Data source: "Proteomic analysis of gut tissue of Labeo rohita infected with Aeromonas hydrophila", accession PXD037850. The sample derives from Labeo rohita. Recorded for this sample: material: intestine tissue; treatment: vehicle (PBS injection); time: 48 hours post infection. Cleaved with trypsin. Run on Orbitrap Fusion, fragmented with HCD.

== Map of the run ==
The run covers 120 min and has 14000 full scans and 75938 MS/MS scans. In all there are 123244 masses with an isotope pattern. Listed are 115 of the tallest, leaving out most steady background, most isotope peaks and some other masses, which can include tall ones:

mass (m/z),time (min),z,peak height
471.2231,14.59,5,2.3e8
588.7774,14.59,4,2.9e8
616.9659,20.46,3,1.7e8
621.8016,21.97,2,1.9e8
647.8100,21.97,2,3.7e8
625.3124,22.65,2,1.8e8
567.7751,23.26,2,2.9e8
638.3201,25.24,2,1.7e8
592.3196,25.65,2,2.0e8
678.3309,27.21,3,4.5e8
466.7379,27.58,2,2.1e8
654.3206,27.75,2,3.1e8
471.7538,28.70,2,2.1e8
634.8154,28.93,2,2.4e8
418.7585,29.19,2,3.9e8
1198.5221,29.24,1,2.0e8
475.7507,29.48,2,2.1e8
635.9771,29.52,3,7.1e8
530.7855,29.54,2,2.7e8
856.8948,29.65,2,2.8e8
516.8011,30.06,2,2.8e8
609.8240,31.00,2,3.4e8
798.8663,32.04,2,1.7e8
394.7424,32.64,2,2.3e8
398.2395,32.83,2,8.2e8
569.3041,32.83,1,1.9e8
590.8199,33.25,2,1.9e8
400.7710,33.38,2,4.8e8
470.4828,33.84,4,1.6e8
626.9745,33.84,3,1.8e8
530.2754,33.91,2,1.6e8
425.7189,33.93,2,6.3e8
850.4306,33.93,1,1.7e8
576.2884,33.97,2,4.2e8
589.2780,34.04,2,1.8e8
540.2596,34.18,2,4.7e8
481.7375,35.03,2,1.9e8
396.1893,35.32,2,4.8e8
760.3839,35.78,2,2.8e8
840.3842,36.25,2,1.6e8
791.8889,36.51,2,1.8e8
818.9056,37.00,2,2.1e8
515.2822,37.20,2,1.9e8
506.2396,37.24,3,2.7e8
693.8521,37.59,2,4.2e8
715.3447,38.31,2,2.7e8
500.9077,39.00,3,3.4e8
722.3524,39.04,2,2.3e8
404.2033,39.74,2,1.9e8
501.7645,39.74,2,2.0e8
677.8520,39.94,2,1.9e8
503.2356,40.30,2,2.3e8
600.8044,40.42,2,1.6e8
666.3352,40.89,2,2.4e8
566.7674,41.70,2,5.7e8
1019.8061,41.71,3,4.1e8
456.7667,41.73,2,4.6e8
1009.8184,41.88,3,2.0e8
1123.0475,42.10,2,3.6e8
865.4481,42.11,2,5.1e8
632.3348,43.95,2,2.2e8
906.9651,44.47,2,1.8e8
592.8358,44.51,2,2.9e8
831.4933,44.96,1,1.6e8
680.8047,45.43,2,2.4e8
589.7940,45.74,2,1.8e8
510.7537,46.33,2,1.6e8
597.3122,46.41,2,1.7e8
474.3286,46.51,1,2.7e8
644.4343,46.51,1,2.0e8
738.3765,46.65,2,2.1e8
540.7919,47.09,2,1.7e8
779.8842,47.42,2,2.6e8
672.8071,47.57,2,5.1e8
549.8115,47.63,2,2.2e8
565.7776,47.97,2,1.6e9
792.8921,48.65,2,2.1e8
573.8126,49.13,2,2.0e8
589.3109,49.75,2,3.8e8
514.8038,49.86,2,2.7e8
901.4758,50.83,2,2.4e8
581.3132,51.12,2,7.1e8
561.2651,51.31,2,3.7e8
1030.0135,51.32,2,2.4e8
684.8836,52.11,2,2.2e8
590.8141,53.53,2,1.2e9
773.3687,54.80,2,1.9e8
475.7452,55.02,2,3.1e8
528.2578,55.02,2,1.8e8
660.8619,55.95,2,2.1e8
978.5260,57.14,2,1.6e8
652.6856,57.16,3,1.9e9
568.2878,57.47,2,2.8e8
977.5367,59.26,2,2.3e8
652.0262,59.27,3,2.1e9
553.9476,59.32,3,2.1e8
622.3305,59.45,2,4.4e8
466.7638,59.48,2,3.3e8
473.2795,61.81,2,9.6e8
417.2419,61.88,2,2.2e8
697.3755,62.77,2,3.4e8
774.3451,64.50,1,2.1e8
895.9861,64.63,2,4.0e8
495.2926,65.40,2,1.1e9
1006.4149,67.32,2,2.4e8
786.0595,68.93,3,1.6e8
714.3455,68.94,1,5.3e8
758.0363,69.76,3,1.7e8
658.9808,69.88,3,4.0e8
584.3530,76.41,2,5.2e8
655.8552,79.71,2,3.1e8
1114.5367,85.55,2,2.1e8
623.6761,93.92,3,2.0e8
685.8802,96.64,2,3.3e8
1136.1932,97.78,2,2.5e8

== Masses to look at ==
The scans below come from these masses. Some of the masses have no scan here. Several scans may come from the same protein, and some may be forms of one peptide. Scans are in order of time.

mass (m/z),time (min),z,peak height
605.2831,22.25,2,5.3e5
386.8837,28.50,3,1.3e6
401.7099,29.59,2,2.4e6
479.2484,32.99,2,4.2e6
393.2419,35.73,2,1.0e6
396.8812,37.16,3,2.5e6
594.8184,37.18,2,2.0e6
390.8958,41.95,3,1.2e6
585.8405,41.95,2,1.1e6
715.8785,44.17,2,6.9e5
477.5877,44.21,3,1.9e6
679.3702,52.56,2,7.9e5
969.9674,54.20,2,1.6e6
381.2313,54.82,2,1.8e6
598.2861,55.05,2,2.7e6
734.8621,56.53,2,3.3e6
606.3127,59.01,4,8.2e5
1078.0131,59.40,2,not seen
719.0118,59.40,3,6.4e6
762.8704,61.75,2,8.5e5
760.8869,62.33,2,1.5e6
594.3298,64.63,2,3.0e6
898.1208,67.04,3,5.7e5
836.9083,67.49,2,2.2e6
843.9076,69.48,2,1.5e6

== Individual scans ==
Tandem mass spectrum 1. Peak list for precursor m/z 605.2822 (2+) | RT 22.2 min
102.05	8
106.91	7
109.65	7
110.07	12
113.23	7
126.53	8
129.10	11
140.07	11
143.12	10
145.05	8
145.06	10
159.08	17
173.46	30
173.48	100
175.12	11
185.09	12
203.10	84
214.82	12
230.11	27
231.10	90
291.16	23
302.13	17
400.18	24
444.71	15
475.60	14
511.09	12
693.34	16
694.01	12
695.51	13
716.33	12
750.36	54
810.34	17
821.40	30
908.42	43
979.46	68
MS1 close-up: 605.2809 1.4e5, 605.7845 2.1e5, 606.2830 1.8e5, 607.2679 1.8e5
Top hit: TEASAGSSDLSGK
Confidence in the match: 99%
Also possible: none found
Source protein: Neuroblast differentiation-associated AHNAK isoform X1 (ROHU_014471, A0A498NSX2)
Matched peaks: 102.05 immonium E, 129.10 y1-H2O, 145.06 internal-GS, 159.08 internal-AS, 203.10 a2, 230.11 internal-ASA, 231.10 b2, 291.16 y3, 302.13 b3, 693.34 y7, 750.36 y8, 821.40 y9, 908.42 y10, 979.46 y11

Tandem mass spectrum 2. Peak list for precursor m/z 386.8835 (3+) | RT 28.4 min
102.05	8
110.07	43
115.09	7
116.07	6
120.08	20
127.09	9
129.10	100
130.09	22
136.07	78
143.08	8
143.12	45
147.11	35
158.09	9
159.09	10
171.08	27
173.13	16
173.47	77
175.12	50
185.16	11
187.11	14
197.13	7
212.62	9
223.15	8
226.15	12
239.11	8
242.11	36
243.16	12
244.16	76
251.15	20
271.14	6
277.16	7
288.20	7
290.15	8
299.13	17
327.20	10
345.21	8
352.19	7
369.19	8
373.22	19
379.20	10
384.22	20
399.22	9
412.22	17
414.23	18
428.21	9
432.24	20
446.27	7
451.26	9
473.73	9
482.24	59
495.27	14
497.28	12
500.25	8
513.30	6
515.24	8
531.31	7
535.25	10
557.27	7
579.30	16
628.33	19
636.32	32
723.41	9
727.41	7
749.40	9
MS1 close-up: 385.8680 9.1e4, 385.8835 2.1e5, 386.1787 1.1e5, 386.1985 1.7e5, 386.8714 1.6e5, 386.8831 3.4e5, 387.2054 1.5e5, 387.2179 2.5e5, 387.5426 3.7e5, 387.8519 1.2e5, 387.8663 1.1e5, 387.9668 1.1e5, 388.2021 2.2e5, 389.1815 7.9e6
Top hit: LKGDVDVSTPK
Confidence in the match: 99%
Also possible: none found
Source protein: Neuroblast differentiation-associated AHNAK isoform X1 (ROHU_014471, A0A498NSX2)
Matched peaks: 129.10 y1-H2O, 130.09 y1-NH3, 147.11 y1, 226.15 y2-H2O, 244.16 y2, 327.20 y3-H2O, 345.21 y3, 414.23 b4, 432.24 y4, 513.30 b5, 531.31 y5, 628.33 b6

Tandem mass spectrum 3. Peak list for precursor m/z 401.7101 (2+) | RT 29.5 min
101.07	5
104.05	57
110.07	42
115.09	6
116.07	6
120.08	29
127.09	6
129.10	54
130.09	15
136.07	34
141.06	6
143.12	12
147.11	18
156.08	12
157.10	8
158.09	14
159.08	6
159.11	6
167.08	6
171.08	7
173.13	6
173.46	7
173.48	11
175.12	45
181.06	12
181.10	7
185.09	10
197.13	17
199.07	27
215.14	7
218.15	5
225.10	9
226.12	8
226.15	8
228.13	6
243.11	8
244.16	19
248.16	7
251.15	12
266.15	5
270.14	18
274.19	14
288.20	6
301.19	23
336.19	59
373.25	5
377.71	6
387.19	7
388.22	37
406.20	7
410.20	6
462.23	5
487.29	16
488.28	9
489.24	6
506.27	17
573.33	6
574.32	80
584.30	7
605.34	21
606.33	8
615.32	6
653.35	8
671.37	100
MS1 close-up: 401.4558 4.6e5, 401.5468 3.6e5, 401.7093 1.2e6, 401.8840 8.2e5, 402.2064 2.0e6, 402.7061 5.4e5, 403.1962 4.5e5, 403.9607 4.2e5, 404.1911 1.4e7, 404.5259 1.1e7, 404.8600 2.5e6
Top hit: MPSVSGPK
Confidence in the match: 99%
Also possible: none found
Source protein: Neuroblast differentiation-associated AHNAK isoform X1 (ROHU_014471, A0A498NSX2)
Matched peaks: 104.05 immonium M, 129.10 y1-H2O, 130.09 y1-NH3, 147.11 y1, 157.10 internal-PS-CO, 167.08 internal-PS-H2O, 185.09 internal-PS, 226.15 y2-H2O, 244.16 y2, 301.19 y3, 336.19 y7 2+, 388.22 y4, 487.29 y5, 574.32 y6, 653.35 y7-H2O, 671.37 y7

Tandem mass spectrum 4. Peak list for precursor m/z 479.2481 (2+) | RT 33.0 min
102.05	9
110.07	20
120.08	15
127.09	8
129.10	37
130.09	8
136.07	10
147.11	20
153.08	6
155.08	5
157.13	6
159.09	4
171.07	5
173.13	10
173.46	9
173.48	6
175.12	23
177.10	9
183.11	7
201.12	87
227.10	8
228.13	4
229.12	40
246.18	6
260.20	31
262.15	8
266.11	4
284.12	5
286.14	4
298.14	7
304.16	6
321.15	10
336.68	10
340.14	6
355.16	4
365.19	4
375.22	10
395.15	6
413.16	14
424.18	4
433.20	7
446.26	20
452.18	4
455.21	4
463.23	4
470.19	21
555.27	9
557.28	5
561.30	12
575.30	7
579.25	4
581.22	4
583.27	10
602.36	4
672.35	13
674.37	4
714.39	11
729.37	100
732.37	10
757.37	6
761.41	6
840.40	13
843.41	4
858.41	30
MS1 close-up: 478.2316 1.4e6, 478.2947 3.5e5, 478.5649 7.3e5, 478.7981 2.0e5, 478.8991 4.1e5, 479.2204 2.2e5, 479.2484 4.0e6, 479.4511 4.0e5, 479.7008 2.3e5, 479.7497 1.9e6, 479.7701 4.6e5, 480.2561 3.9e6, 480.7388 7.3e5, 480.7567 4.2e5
Top hit: VEGPEADIK
Confidence in the match: 99%
Also possible: none found
Source protein: a variant or close relative of Neuroblast differentiation-associated AHNAK isoform X1 (ROHU_014471, A0A498NSX2)
Matched peaks: 102.05 immonium E, 127.09 internal-GP-CO, 129.10 y1-H2O, 130.09 y1-NH3, 147.11 y1, 155.08 internal-GP, 201.12 a2, 227.10 internal-PE, 229.12 b2, 260.20 y2, 266.11 internal-EGP-H2O, 284.12 internal-EGP, 286.14 b3, 298.14 internal-PEA, 336.68 y6 2+, 355.16 internal-GPEA, 365.19 y7 2+, 375.22 y3, 413.16 internal-EGPE, 446.26 y4, 555.27 a6, 575.30 y5, 583.27 b6, 672.35 y6, 729.37 y7, 840.40 y8-H2O, 858.41 y8

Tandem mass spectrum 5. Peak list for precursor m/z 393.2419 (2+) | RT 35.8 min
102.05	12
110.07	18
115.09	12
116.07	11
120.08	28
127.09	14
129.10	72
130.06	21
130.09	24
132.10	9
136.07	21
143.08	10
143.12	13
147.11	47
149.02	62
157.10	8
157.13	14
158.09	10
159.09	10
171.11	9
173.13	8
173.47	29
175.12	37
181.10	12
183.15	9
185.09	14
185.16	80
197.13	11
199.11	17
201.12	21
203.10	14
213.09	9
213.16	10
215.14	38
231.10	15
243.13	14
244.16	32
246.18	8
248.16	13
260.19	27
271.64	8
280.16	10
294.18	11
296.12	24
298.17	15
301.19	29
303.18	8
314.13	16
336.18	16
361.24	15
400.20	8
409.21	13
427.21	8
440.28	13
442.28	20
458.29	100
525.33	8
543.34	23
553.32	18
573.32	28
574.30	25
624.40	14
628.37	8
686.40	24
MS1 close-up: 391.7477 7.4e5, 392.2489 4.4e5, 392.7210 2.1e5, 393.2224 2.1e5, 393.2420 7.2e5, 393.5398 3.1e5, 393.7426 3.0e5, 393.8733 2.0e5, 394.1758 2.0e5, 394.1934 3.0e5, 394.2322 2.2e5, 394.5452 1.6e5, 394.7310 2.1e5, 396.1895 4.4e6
Top hit: VIDPTIK
Confidence in the match: 95%
Also possible: none found
Source protein: Neuroblast differentiation-associated AHNAK isoform X1 (ROHU_014471, A0A498NSX2)
Matched peaks: 129.10 y1-H2O, 130.09 y1-NH3, 147.11 y1, 185.16 a2, 213.16 b2, 260.19 y2, 296.12 internal-DPT-H2O, 314.13 internal-DPT, 361.24 y3, 427.21 internal-IDPT, 440.28 y4-H2O, 458.29 y4, 573.32 y5, 686.40 y6

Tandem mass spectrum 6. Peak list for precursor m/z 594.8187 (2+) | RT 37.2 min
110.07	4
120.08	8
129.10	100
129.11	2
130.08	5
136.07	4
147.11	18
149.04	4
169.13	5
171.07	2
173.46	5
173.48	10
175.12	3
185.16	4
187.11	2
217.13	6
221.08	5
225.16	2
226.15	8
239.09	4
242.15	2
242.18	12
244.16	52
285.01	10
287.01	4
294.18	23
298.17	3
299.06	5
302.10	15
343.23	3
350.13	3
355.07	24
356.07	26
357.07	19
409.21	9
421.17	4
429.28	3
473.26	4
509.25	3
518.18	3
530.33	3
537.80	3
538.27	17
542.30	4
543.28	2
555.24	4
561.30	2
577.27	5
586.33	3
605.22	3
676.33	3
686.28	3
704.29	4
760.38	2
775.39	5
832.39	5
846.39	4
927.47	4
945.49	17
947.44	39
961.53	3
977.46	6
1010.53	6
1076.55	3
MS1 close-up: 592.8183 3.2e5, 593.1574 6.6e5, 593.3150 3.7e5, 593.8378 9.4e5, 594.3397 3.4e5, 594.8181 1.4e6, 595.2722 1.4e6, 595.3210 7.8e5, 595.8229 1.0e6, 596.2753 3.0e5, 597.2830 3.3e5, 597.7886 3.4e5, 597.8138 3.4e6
Top hit: LKGDVDMSVPK
Confidence in the match: 99%
Also possible: none found
Source protein: a variant or close relative of Neuroblast differentiation-associated AHNAK isoform X1 (ROHU_014471, A0A498NSX2)
Matched peaks: 129.10 y1-H2O, 130.08 y1-NH3, 147.11 y1, 225.16 b2-NH3, 226.15 y2-H2O, 242.18 b2, 244.16 y2, 343.23 y3, 538.27 y10 2+, 543.28 y5-H2O, 561.30 y5, 676.33 y6, 775.39 y7, 846.39 b8, 927.47 b9-H2O, 945.49 b9, 947.44 y9

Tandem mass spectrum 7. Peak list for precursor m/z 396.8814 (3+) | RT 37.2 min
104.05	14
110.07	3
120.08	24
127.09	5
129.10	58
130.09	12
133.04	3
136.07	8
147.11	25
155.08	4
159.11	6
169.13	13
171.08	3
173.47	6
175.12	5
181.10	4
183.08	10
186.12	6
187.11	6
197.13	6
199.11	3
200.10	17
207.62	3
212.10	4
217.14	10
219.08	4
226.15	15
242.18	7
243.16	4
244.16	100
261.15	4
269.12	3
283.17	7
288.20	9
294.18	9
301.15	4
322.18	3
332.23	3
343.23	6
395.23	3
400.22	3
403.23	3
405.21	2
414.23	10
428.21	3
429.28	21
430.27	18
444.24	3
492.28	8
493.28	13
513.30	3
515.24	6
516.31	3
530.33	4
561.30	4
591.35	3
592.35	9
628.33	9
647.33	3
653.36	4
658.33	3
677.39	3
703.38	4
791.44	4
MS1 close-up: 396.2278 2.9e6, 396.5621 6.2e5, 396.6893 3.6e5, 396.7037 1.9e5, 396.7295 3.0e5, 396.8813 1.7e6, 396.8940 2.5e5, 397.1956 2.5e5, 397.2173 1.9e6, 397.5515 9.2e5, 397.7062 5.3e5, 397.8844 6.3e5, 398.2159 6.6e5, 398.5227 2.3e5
Same neutral mass as scan 6, at another charge and at about the same time. Shared peaks include that scan's b2, y1, y2, y3 and y5.
Top hit: LKGDVDMSVPK
Confidence in the match: 99%
Also possible: none found
Source protein: a variant or close relative of Neuroblast differentiation-associated AHNAK isoform X1 (ROHU_014471, A0A498NSX2)
Matched peaks: 104.05 immonium M, 129.10 y1-H2O, 130.09 y1-NH3, 147.11 y1, 199.11 b4-NH3 2+, 207.62 b4 2+, 226.15 y2-H2O, 242.18 b2, 244.16 y2, 301.15 internal-KGD, 343.23 y3, 400.22 internal-KGDV, 414.23 b4, 430.27 y4, 513.30 b5, 561.30 y5, 628.33 b6
Another precursor seems to contribute: IMGPNFTPGKK, charge 3, m/z 397.22; its peaks: 332.23 y3, 429.28 y4, 530.33 y5, 677.39 y6, 791.44 y7

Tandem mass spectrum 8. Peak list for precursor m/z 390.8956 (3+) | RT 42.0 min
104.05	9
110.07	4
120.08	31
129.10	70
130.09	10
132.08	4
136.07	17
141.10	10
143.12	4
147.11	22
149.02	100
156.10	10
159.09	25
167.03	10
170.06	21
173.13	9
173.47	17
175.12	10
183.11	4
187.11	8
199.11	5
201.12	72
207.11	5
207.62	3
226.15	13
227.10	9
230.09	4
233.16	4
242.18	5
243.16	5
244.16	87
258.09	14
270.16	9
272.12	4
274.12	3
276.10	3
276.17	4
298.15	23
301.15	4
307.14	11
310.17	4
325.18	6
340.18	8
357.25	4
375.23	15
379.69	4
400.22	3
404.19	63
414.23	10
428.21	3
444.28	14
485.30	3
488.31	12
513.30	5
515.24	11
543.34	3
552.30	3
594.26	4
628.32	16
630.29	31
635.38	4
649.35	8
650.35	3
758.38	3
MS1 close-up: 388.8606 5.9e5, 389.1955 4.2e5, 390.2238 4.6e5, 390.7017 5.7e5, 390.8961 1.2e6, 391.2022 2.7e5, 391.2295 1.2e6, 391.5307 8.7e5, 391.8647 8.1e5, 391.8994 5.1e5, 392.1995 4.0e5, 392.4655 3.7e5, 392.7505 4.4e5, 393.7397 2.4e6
Top hit: LKGDVDVSIPK
Confidence in the match: 99%
Also possible: none found
Source protein: Neuroblast differentiation-associated AHNAK isoform X1 (ROHU_014471, A0A498NSX2)
Matched peaks: 129.10 y1-H2O, 130.09 y1-NH3, 141.10 b3-H2O 2+, 147.11 y1, 199.11 b4-NH3 2+, 207.62 b4 2+, 226.15 y2-H2O, 242.18 b2, 244.16 y2, 272.12 internal-GDV, 301.15 internal-KGD, 357.25 y3, 400.22 internal-KGDV, 414.23 b4, 444.28 y4, 485.30 a5, 513.30 b5, 543.34 y5, 628.32 b6

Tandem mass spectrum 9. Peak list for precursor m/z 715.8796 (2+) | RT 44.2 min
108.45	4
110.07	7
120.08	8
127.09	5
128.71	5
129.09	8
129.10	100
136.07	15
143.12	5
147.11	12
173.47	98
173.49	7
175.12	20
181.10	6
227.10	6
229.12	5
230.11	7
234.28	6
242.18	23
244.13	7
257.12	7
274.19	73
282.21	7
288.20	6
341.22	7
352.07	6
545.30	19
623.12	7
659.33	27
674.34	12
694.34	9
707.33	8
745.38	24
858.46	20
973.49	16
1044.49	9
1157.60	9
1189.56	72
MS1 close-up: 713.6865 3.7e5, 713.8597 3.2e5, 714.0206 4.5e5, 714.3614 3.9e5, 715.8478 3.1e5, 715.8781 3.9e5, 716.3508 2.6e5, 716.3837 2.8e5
Top hit: LKSEDLAEGVDVR
Confidence in the match: 99%
Also possible: none found
Source protein: Neuroblast differentiation-associated AHNAK isoform X1 (ROHU_014471, A0A498NSX2)
Matched peaks: 175.12 y1, 229.12 internal-DL, 242.18 b2, 274.19 y2, 545.30 y5, 659.33 y12 2+, 674.34 y6, 745.38 y7, 858.46 y8, 973.49 y9, 1189.56 y11

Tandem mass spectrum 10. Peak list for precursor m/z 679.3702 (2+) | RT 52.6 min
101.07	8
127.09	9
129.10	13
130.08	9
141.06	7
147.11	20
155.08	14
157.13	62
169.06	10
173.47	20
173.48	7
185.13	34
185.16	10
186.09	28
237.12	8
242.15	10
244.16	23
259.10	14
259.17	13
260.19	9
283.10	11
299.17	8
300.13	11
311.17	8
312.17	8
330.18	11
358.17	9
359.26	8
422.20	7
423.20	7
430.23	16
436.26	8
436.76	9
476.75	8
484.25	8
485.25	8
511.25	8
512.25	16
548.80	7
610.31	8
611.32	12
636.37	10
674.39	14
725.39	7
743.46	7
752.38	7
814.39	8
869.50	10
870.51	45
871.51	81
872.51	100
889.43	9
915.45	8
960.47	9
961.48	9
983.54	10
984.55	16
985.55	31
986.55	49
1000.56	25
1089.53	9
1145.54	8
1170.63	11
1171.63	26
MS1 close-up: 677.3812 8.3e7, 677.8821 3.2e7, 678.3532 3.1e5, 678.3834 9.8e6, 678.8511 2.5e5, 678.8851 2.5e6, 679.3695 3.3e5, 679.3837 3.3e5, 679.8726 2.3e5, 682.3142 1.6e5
Top hit: GSNVQETVVSLPK
Confidence in the match: 99%
Also possible: none found
Source protein: Neuroblast differentiation-associated AHNAK isoform X1 (ROHU_014471, A0A498NSX2)
Matched peaks: 101.07 immonium Q, 129.10 y1-H2O, 130.08 y1-NH3, 147.11 y1, 244.16 y2, 259.10 b3, 330.18 a4, 358.17 b4, 436.76 y8 2+, 743.46 y7, 872.51 y8, 983.54 y9-NH3, 1000.56 y9

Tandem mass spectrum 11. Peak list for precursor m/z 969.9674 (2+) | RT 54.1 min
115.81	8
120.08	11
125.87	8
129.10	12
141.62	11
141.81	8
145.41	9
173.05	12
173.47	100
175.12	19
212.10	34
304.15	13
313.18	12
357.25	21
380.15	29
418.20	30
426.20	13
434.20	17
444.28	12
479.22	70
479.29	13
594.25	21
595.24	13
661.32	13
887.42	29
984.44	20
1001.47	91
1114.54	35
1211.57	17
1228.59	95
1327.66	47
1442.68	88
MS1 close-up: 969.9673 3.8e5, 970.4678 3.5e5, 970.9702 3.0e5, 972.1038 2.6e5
Top hit: EGPNVDVNINNQNLNER
Confidence in the match: 99%
Also possible: none found
Source protein: Neuroblast differentiation-associated AHNAK isoform X1 (ROHU_014471, A0A498NSX2)
Matched peaks: 175.12 y1, 212.10 internal-PN, 304.15 y2, 380.15 b4-H2O, 418.20 y3, 479.22 b5-H2O, 887.42 y7, 984.44 y8-NH3, 1001.47 y8, 1114.54 y9, 1211.57 y10-NH3, 1228.59 y10, 1327.66 y11, 1442.68 y12

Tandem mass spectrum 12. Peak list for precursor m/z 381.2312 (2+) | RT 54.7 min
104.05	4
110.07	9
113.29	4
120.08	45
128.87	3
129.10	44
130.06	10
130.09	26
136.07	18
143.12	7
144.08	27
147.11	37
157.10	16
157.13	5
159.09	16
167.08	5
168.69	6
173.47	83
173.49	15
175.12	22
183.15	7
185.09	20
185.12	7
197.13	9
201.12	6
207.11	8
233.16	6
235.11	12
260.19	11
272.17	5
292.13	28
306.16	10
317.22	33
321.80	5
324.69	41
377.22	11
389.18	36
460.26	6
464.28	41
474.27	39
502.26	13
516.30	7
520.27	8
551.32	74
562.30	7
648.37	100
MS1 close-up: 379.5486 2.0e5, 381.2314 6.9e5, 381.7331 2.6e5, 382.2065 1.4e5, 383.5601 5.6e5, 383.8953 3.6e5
Top hit: IPSFGLK
Confidence in the match: 98%
Also possible: none found
Source protein: Neuroblast differentiation-associated AHNAK isoform X1 (ROHU_014471, A0A498NSX2)
Matched peaks: 120.08 immonium F, 129.10 y1-H2O, 130.09 y1-NH3, 147.11 y1, 157.10 internal-PS-CO, 167.08 internal-PS-H2O, 183.15 a2, 185.09 internal-PS, 207.11 internal-SF-CO, 235.11 internal-SF, 260.19 y2, 292.13 internal-SFG, 317.22 y3, 324.69 y6 2+, 389.18 internal-PSFG, 464.28 y4, 474.27 a5, 502.26 b5, 551.32 y5, 648.37 y6

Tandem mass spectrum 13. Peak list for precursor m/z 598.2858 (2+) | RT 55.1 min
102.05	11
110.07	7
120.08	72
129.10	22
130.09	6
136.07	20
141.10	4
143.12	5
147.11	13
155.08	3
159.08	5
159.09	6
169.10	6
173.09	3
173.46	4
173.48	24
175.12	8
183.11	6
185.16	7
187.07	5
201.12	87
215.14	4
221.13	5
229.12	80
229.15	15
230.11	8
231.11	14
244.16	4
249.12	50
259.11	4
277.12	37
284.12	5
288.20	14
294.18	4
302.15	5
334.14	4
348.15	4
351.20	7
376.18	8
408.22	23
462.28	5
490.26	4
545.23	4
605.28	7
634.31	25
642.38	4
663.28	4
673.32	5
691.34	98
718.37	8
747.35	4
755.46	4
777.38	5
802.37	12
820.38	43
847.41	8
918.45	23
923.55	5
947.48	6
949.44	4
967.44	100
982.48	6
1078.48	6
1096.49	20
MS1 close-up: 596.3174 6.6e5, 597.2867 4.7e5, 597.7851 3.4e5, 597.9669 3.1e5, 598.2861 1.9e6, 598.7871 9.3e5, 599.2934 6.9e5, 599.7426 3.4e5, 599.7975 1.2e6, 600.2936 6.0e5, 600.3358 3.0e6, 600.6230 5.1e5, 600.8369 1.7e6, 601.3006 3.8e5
Top hit: VEFEGPEGGFK
Confidence in the match: 99%
Also possible: none found
Source protein: Neuroblast differentiation-associated AHNAK isoform X1 (ROHU_014471, A0A498NSX2)
Matched peaks: 102.05 immonium E, 120.08 immonium F, 129.10 y1-H2O, 130.09 y1-NH3, 147.11 y1, 155.08 internal-GP, 159.08 internal-EG-CO, 187.07 internal-EG, 201.12 a2, 229.12 b2, 249.12 internal-EF-CO, 259.11 internal-EF-H2O, 277.12 internal-EF, 284.12 internal-EGP, 294.18 y2, 334.14 internal-FEG, 351.20 y3, 376.18 b3, 408.22 y4, 634.31 y6, 673.32 y7-H2O, 691.34 y7, 802.37 y8-H2O, 820.38 y8, 949.44 y9-H2O, 967.44 y9, 1078.48 y10-H2O, 1096.49 y10

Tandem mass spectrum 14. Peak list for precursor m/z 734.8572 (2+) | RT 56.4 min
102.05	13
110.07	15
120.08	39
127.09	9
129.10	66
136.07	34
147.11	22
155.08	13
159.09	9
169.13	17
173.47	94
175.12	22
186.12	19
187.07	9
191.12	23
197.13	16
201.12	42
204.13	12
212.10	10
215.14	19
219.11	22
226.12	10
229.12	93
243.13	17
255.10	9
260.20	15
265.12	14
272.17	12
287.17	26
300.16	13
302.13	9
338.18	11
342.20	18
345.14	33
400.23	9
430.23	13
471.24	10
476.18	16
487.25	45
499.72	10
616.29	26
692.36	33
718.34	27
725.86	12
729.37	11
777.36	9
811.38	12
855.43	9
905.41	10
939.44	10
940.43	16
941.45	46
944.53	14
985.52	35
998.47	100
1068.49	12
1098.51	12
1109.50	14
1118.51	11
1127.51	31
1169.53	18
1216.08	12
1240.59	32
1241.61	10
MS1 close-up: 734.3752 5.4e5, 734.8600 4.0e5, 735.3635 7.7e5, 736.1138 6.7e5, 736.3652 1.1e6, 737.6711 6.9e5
Top hit: VELEGPDIEGPEGK
Confidence in the match: 90%
Also possible: none found
Source protein: a variant or close relative of Neuroblast differentiation-associated AHNAK isoform X1 (ROHU_014471, A0A498NSX2)
Matched peaks: 102.05 immonium E, 129.10 y1-H2O, 147.11 y1, 186.12 y2-H2O, 201.12 a2, 204.13 y2, 229.12 b2, 342.20 b3, 430.23 y4, 471.24 b4, 487.25 y5, 616.29 y6, 725.86 precursor-H2O 2+, 729.37 y7, 941.45 y9, 998.47 y10, 1109.50 y11-H2O, 1118.51 b11-H2O, 1127.51 y11, 1240.59 y12

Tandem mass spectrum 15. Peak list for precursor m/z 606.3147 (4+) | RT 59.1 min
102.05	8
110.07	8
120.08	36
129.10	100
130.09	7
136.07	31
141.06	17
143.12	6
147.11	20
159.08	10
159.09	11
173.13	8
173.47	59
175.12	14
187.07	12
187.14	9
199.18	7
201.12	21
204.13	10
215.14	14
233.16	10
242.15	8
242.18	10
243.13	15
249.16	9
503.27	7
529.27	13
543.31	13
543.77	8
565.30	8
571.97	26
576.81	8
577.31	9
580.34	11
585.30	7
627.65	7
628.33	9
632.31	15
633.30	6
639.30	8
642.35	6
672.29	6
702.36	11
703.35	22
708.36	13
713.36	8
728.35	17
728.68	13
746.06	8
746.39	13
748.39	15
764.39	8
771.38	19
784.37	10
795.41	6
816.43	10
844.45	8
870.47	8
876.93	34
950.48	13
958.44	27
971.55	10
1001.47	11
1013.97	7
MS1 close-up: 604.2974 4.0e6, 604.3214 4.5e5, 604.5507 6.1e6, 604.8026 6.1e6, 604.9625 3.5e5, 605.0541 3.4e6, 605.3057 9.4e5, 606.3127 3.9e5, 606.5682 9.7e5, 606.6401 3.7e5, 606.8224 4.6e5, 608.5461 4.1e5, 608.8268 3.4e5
Top hit: ADIEIKPQDVNIKGPELDNEGK
Confidence in the match: 90%
Also possible: none found
Source protein: Neuroblast differentiation-associated AHNAK isoform X1 (ROHU_014471, A0A498NSX2)
Matched peaks: 102.05 immonium E, 129.10 y1-H2O, 130.09 y1-NH3, 147.11 y1, 159.08 a2, 187.07 b2, 204.13 y2, 543.77 y10 2+, 627.65 y17 3+, 708.36 y19 3+, 746.06 y20 3+, 746.39 y20 3+ isotope, 876.93 y16 2+, 958.44 y9

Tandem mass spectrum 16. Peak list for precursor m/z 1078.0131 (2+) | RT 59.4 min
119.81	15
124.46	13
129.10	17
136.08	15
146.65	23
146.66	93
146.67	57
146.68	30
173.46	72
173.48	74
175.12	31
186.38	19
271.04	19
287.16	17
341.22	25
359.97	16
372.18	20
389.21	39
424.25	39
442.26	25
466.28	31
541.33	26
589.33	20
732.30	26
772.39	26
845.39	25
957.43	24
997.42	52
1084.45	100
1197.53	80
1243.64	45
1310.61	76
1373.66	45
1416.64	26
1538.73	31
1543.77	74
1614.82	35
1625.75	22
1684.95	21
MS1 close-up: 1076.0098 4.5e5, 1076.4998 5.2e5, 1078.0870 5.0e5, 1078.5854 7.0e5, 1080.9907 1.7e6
Top hit: AGLGGSSSDILLSGDDEDYKR
Confidence in the match: 99%
Also possible: none found
Source protein: Neuroblast differentiation-associated AHNAK isoform X1 (ROHU_014471, A0A498NSX2)
Matched peaks: 136.08 immonium Y, 175.12 y1, 466.28 y3, 732.30 b9, 845.39 b10, 957.43 y18 2+, 997.42 y8, 1084.45 y9, 1197.53 y10, 1310.61 y11, 1538.73 y13, 1625.75 y14

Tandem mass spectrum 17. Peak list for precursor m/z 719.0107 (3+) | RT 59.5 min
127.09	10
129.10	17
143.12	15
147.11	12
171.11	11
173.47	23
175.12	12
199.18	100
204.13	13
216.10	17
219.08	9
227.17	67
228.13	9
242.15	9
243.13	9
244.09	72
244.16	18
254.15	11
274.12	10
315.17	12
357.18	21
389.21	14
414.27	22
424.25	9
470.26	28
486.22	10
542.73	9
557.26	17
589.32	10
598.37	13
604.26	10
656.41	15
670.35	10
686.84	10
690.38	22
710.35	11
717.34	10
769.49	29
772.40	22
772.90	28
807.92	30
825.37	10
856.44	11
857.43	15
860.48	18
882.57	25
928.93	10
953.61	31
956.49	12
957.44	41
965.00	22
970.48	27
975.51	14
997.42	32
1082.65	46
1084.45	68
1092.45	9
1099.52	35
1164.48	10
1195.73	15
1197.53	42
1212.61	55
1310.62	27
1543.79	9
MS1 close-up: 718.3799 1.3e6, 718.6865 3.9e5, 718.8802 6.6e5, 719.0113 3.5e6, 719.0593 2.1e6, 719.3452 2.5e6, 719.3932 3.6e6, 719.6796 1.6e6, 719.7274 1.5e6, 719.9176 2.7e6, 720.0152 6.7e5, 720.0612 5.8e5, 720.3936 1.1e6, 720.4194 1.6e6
The same neutral mass as scan 16, at another charge and at about the same time. Shared peaks include that scan's y1, y8, y9, y10, y11 and y18 2+.
Top hit: AGLGGSSSDILLSGDDEDYKR
Confidence in the match: 90%
Also possible: none found
Source protein: Neuroblast differentiation-associated AHNAK isoform X1 (ROHU_014471, A0A498NSX2)
Matched peaks: 175.12 y1, 242.15 b3, 542.73 y9 2+, 825.37 y6, 928.93 y17 2+, 957.44 y18 2+, 997.42 y8, 1084.45 y9, 1197.53 y10, 1310.62 y11
Another precursor seems to contribute: IINTVAPEKDVDGLTSINAGK, charge 3, m/z 719.06; its peaks: 147.11 y1, 204.13 y2, 227.17 b2, 389.21 y4, 589.32 y6, 690.38 y7, 860.48 y9, 975.51 y10, 1543.79 y15

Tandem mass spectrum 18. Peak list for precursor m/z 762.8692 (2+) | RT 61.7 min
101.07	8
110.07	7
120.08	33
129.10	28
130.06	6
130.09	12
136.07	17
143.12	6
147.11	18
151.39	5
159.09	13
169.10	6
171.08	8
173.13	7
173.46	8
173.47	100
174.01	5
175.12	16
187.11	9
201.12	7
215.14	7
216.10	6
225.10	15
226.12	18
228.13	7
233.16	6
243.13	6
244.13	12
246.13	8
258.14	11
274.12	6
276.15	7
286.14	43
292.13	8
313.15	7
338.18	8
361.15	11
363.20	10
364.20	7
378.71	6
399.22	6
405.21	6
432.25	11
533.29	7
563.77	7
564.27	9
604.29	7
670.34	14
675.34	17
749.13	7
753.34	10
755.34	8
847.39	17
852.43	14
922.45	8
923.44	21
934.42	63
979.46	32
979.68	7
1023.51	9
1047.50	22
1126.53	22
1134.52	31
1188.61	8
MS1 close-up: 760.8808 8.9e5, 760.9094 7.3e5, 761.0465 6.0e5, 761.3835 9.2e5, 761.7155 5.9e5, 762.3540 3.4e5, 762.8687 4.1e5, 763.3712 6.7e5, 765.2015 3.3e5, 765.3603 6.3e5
Top hit: VSGFSISGDAGDSIGR
Confidence in the match: 99%
Also possible: none found
Source protein: Neuroblast differentiation-associated AHNAK isoform X1 (ROHU_014471, A0A498NSX2)
Matched peaks: 120.08 immonium F, 169.10 b2-H2O, 175.12 y1, 187.11 b2, 226.12 b3-H2O, 244.13 b3, 258.14 internal-ISG, 274.12 internal-SGF-H2O, 292.13 internal-SGF, 432.25 y4, 675.34 y7, 847.39 y9, 934.42 y10, 1047.50 y11, 1134.52 y12

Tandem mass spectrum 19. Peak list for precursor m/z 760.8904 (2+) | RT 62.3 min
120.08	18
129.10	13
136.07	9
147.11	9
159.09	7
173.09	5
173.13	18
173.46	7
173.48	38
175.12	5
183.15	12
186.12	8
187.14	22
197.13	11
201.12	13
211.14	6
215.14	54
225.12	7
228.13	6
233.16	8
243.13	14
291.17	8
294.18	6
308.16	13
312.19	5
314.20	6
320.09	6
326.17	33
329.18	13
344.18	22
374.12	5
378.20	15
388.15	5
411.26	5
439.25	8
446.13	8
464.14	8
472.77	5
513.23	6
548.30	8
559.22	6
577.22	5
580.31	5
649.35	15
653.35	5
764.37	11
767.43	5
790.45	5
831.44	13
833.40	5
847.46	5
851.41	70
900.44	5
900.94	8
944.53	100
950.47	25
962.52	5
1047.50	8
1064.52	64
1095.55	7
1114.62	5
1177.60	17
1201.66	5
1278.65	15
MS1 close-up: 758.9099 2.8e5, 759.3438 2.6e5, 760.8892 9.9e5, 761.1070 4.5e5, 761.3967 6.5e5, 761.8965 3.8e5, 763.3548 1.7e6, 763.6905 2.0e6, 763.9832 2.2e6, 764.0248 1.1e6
Top hit: EITINVSDTGLSSGK
Confidence in the match: 90%
Also possible: none found
Source protein: Neuroblast differentiation-associated AHNAK isoform X1 (ROHU_014471, A0A498NSX2)
Matched peaks: 129.10 y1-H2O, 147.11 y1, 173.13 internal-LS-CO, 186.12 y2-H2O, 201.12 internal-LS, 215.14 a2, 225.12 b2-H2O, 228.13 internal-IN, 243.13 b2, 291.17 y3, 326.17 b3-H2O, 329.18 internal-TIN, 344.18 b3, 378.20 y4, 439.25 b4-H2O, 548.30 y6, 649.35 y7, 764.37 y8, 851.41 y9, 950.47 y10, 1064.52 y11, 1177.60 y12, 1278.65 y13
Another precursor seems to contribute: DGM[+15.9949]SGLPGPIGPPGPR, charge 2, m/z 760.88; its peaks: 175.12 y1, 320.09 b3, 464.14 b5, 577.22 b6, 580.31 y6, 944.53 y10, 1201.66 y13

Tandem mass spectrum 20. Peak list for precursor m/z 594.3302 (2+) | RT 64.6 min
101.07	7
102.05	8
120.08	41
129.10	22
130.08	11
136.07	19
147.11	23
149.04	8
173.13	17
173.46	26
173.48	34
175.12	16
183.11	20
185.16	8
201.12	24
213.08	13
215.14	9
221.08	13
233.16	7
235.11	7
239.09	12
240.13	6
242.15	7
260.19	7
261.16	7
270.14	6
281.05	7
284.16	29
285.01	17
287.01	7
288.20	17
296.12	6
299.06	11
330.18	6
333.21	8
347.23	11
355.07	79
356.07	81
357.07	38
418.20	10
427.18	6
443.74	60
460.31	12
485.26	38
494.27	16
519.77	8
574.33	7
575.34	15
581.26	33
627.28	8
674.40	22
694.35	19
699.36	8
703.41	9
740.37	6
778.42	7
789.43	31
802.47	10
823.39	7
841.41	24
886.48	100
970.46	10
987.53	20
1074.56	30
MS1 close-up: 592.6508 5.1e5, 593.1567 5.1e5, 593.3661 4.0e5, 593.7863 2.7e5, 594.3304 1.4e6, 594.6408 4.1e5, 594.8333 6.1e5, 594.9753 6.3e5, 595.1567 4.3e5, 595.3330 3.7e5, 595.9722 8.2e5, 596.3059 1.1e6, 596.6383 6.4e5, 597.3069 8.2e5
Top hit: ISTPDVDLSLK
Confidence in the match: 99%
Also possible: none found
Source protein: Neuroblast differentiation-associated AHNAK isoform X1 (ROHU_014471, A0A498NSX2)
Matched peaks: 129.10 y1-H2O, 130.08 y1-NH3, 147.11 y1, 173.13 a2, 183.11 b2-H2O, 201.12 b2, 213.08 internal-PD, 260.19 y2, 284.16 b3-H2O, 347.23 y3, 427.18 internal-PDVD, 443.74 y8 2+, 460.31 y4, 485.26 y9-H2O 2+, 494.27 y9 2+, 575.34 y5, 674.40 y6, 789.43 y7, 841.41 b8, 886.48 y8, 987.53 y9, 1074.56 y10

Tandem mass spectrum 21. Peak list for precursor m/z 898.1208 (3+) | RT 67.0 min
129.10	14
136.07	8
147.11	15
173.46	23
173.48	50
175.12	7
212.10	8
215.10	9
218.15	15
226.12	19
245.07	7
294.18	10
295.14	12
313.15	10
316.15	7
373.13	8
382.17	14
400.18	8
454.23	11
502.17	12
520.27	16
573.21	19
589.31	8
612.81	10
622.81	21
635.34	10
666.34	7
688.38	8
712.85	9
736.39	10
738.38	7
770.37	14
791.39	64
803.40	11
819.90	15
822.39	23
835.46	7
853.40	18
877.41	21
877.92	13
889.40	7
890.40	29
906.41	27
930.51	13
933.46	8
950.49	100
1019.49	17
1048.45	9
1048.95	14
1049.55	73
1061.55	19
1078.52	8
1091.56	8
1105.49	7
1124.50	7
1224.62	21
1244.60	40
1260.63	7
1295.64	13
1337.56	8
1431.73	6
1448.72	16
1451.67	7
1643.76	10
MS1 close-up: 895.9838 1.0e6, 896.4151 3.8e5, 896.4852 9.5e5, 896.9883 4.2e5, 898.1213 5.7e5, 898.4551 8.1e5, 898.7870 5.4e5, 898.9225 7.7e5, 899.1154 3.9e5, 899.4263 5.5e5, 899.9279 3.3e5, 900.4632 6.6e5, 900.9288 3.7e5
Top hit: RITTYTVDVPGGTSPQIDPSSPEFK
Confidence in the match: 99%
Also possible: none found
Source protein: Neuroblast differentiation-associated AHNAK isoform X1 (ROHU_014471, A0A498NSX2)
Matched peaks: 129.10 y1-H2O, 136.07 immonium Y, 147.11 y1, 212.10 internal-PGG, 215.10 internal-VD, 226.12 internal-PQ, 294.18 y2, 295.14 internal-SPQ-H2O, 313.15 internal-SPQ, 316.15 internal-TVD, 400.18 internal-PGGTS, 454.23 internal-PQID, 520.27 y4, 622.81 y11 2+, 635.34 b5, 736.39 b6, 791.39 y7, 822.39 y16 2+, 835.46 b7, 906.41 y8, 933.46 b8-NH3, 950.49 b8, 1019.49 y9, 1049.55 b9, 1078.52 b21-NH3 2+, 1244.60 y11, 1260.63 b12, 1448.72 b14, 1643.76 y16

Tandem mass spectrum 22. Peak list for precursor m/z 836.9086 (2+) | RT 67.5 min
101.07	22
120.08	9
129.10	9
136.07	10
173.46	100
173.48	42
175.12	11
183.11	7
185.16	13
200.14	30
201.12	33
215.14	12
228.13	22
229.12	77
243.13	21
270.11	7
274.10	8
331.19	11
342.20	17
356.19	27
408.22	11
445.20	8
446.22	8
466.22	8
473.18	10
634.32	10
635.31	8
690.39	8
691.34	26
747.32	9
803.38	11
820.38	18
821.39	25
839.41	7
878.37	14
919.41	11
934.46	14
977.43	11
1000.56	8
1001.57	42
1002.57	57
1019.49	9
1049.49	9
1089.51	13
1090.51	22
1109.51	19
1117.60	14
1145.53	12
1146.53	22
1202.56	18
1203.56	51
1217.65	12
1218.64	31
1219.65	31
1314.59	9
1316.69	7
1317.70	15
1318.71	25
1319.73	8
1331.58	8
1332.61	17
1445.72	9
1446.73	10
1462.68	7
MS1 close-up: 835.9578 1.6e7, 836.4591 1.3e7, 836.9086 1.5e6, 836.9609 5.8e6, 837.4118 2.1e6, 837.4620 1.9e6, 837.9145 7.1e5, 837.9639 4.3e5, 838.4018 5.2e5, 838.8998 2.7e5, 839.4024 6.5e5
Top hit: VEIEGPDIEGPEGGFK
Confidence in the match: 50%
Also possible: VELEGPDIEGPEGGFK 50%
These differ only by I and L, which have the same mass.
Source protein: Neuroblast differentiation-associated AHNAK isoform X1 (ROHU_014471, A0A498NSX2)
Matched peaks (best match): 120.08 immonium F, 129.10 y1-H2O, 201.12 a2, 229.12 b2, 270.11 internal-GPD, 342.20 b3, 408.22 y4, 634.32 y6, 691.34 y7, 820.38 y8, 1145.53 y11, 1202.56 y12, 1314.59 y13-NH3, 1331.58 y13

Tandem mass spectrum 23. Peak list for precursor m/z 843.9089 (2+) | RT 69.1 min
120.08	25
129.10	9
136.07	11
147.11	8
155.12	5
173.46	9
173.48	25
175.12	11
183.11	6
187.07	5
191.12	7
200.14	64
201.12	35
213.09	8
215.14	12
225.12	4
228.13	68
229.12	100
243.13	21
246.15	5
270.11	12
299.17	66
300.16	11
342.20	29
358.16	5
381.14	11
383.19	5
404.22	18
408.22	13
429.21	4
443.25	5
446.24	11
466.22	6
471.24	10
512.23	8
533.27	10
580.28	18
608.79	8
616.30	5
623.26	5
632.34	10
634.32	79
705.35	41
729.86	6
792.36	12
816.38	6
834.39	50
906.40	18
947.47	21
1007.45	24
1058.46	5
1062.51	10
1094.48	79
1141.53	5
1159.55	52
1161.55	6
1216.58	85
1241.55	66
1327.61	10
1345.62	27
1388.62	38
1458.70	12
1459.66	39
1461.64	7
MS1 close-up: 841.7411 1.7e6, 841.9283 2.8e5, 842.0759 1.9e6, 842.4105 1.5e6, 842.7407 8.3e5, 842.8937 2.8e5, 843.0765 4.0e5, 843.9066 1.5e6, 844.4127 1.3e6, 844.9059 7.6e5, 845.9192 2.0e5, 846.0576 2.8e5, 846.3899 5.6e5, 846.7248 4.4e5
Top hit: VELEGPDIEAPEGGFK
Confidence in the match: 90%
Also possible: none found
Source protein: a variant or close relative of Neuroblast differentiation-associated AHNAK isoform X1 (ROHU_014471, A0A498NSX2)
Matched peaks: 120.08 immonium F, 129.10 y1-H2O, 147.11 y1, 187.07 internal-EG, 201.12 a2, 213.09 internal-PD, 215.14 internal-EL-CO, 225.12 internal-EL-H2O, 229.12 b2, 243.13 internal-EL, 270.11 internal-GPD, 342.20 b3, 383.19 internal-GPDI, 408.22 y4, 443.25 a4, 471.24 b4, 580.28 y11 2+, 608.79 y12 2+, 616.30 y6-H2O, 634.32 y6, 705.35 y7, 729.86 y14 2+, 816.38 y8-H2O, 834.39 y8, 947.47 y9, 1062.51 y10, 1159.55 y11, 1216.58 y12, 1327.61 y13-H2O, 1345.62 y13, 1458.70 y14
Another precursor seems to contribute: NIAFFSTNC[+57.0215]VEGTAR, charge 2, m/z 843.90; its peaks: 175.12 y1, 228.13 b2, 246.15 y2, 299.17 b3, 404.22 y4, 446.24 b4, 533.27 y5, 632.34 y6, 792.36 y7, 906.40 y8, 1007.45 y9, 1094.48 y10, 1241.55 y11, 1388.62 y12, 1459.66 y13

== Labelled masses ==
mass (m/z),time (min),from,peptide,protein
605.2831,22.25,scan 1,TEASAGSSDLSGK,Neuroblast differentiation-associated AHNAK isoform X1 (A0A498NSX2)
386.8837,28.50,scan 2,LKGDVDVSTPK,Neuroblast differentiation-associated AHNAK isoform X1 (A0A498NSX2)
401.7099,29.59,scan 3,MPSVSGPK,Neuroblast differentiation-associated AHNAK isoform X1 (A0A498NSX2)
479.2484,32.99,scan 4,VEGPEADIK,a variant or close relative of Neuroblast differentiation-associated AHNAK isoform X1 (A0A498NSX2)
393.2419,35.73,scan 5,VIDPTIK,Neuroblast differentiation-associated AHNAK isoform X1 (A0A498NSX2)
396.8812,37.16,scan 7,LKGDVDMSVPK,a variant or close relative of Neuroblast differentiation-associated AHNAK isoform X1 (A0A498NSX2)
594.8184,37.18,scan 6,LKGDVDMSVPK,a variant or close relative of Neuroblast differentiation-associated AHNAK isoform X1 (A0A498NSX2)
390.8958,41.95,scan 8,LKGDVDVSIPK,Neuroblast differentiation-associated AHNAK isoform X1 (A0A498NSX2)
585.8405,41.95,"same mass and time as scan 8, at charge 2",LKGDVDVSIPK,Neuroblast differentiation-associated AHNAK isoform X1 (A0A498NSX2)
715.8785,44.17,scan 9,LKSEDLAEGVDVR,Neuroblast differentiation-associated AHNAK isoform X1 (A0A498NSX2)
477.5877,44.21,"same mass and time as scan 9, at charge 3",LKSEDLAEGVDVR,Neuroblast differentiation-associated AHNAK isoform X1 (A0A498NSX2)
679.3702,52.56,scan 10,GSNVQETVVSLPK,Neuroblast differentiation-associated AHNAK isoform X1 (A0A498NSX2)
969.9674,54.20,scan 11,EGPNVDVNINNQNLNER,Neuroblast differentiation-associated AHNAK isoform X1 (A0A498NSX2)
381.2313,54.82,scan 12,IPSFGLK,Neuroblast differentiation-associated AHNAK isoform X1 (A0A498NSX2)
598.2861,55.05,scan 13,VEFEGPEGGFK,Neuroblast differentiation-associated AHNAK isoform X1 (A0A498NSX2)
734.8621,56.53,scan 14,VELEGPDIEGPEGK,a variant or close relative of Neuroblast differentiation-associated AHNAK isoform X1 (A0A498NSX2)
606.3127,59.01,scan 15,ADIEIKPQDVNIKGPELDNEGK,Neuroblast differentiation-associated AHNAK isoform X1 (A0A498NSX2)
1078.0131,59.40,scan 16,AGLGGSSSDILLSGDDEDYKR,Neuroblast differentiation-associated AHNAK isoform X1 (A0A498NSX2)
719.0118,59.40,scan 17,AGLGGSSSDILLSGDDEDYKR,Neuroblast differentiation-associated AHNAK isoform X1 (A0A498NSX2)
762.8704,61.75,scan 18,VSGFSISGDAGDSIGR,Neuroblast differentiation-associated AHNAK isoform X1 (A0A498NSX2)
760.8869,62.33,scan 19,EITINVSDTGLSSGK,Neuroblast differentiation-associated AHNAK isoform X1 (A0A498NSX2)
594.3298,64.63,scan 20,ISTPDVDLSLK,Neuroblast differentiation-associated AHNAK isoform X1 (A0A498NSX2)
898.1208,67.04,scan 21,RITTYTVDVPGGTSPQIDPSSPEFK,Neuroblast differentiation-associated AHNAK isoform X1 (A0A498NSX2)
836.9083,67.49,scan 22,VEIEGPDIEGPEGGFK (I or L uncertain),Neuroblast differentiation-associated AHNAK isoform X1 (A0A498NSX2)
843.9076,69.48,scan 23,VELEGPDIEAPEGGFK,a variant or close relative of Neuroblast differentiation-associated AHNAK isoform X1 (A0A498NSX2)

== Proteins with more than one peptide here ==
- Scans 1, 2, 3, 4, 5, 6, 7, 8, 9, 10, 11, 12, 13, 14, 15, 16, 17, 18, 19, 20, 21, 22 and 23: 21 peptides of Neuroblast differentiation-associated AHNAK isoform X1 (ROHU_014471, A0A498NSX2) or of its close relatives.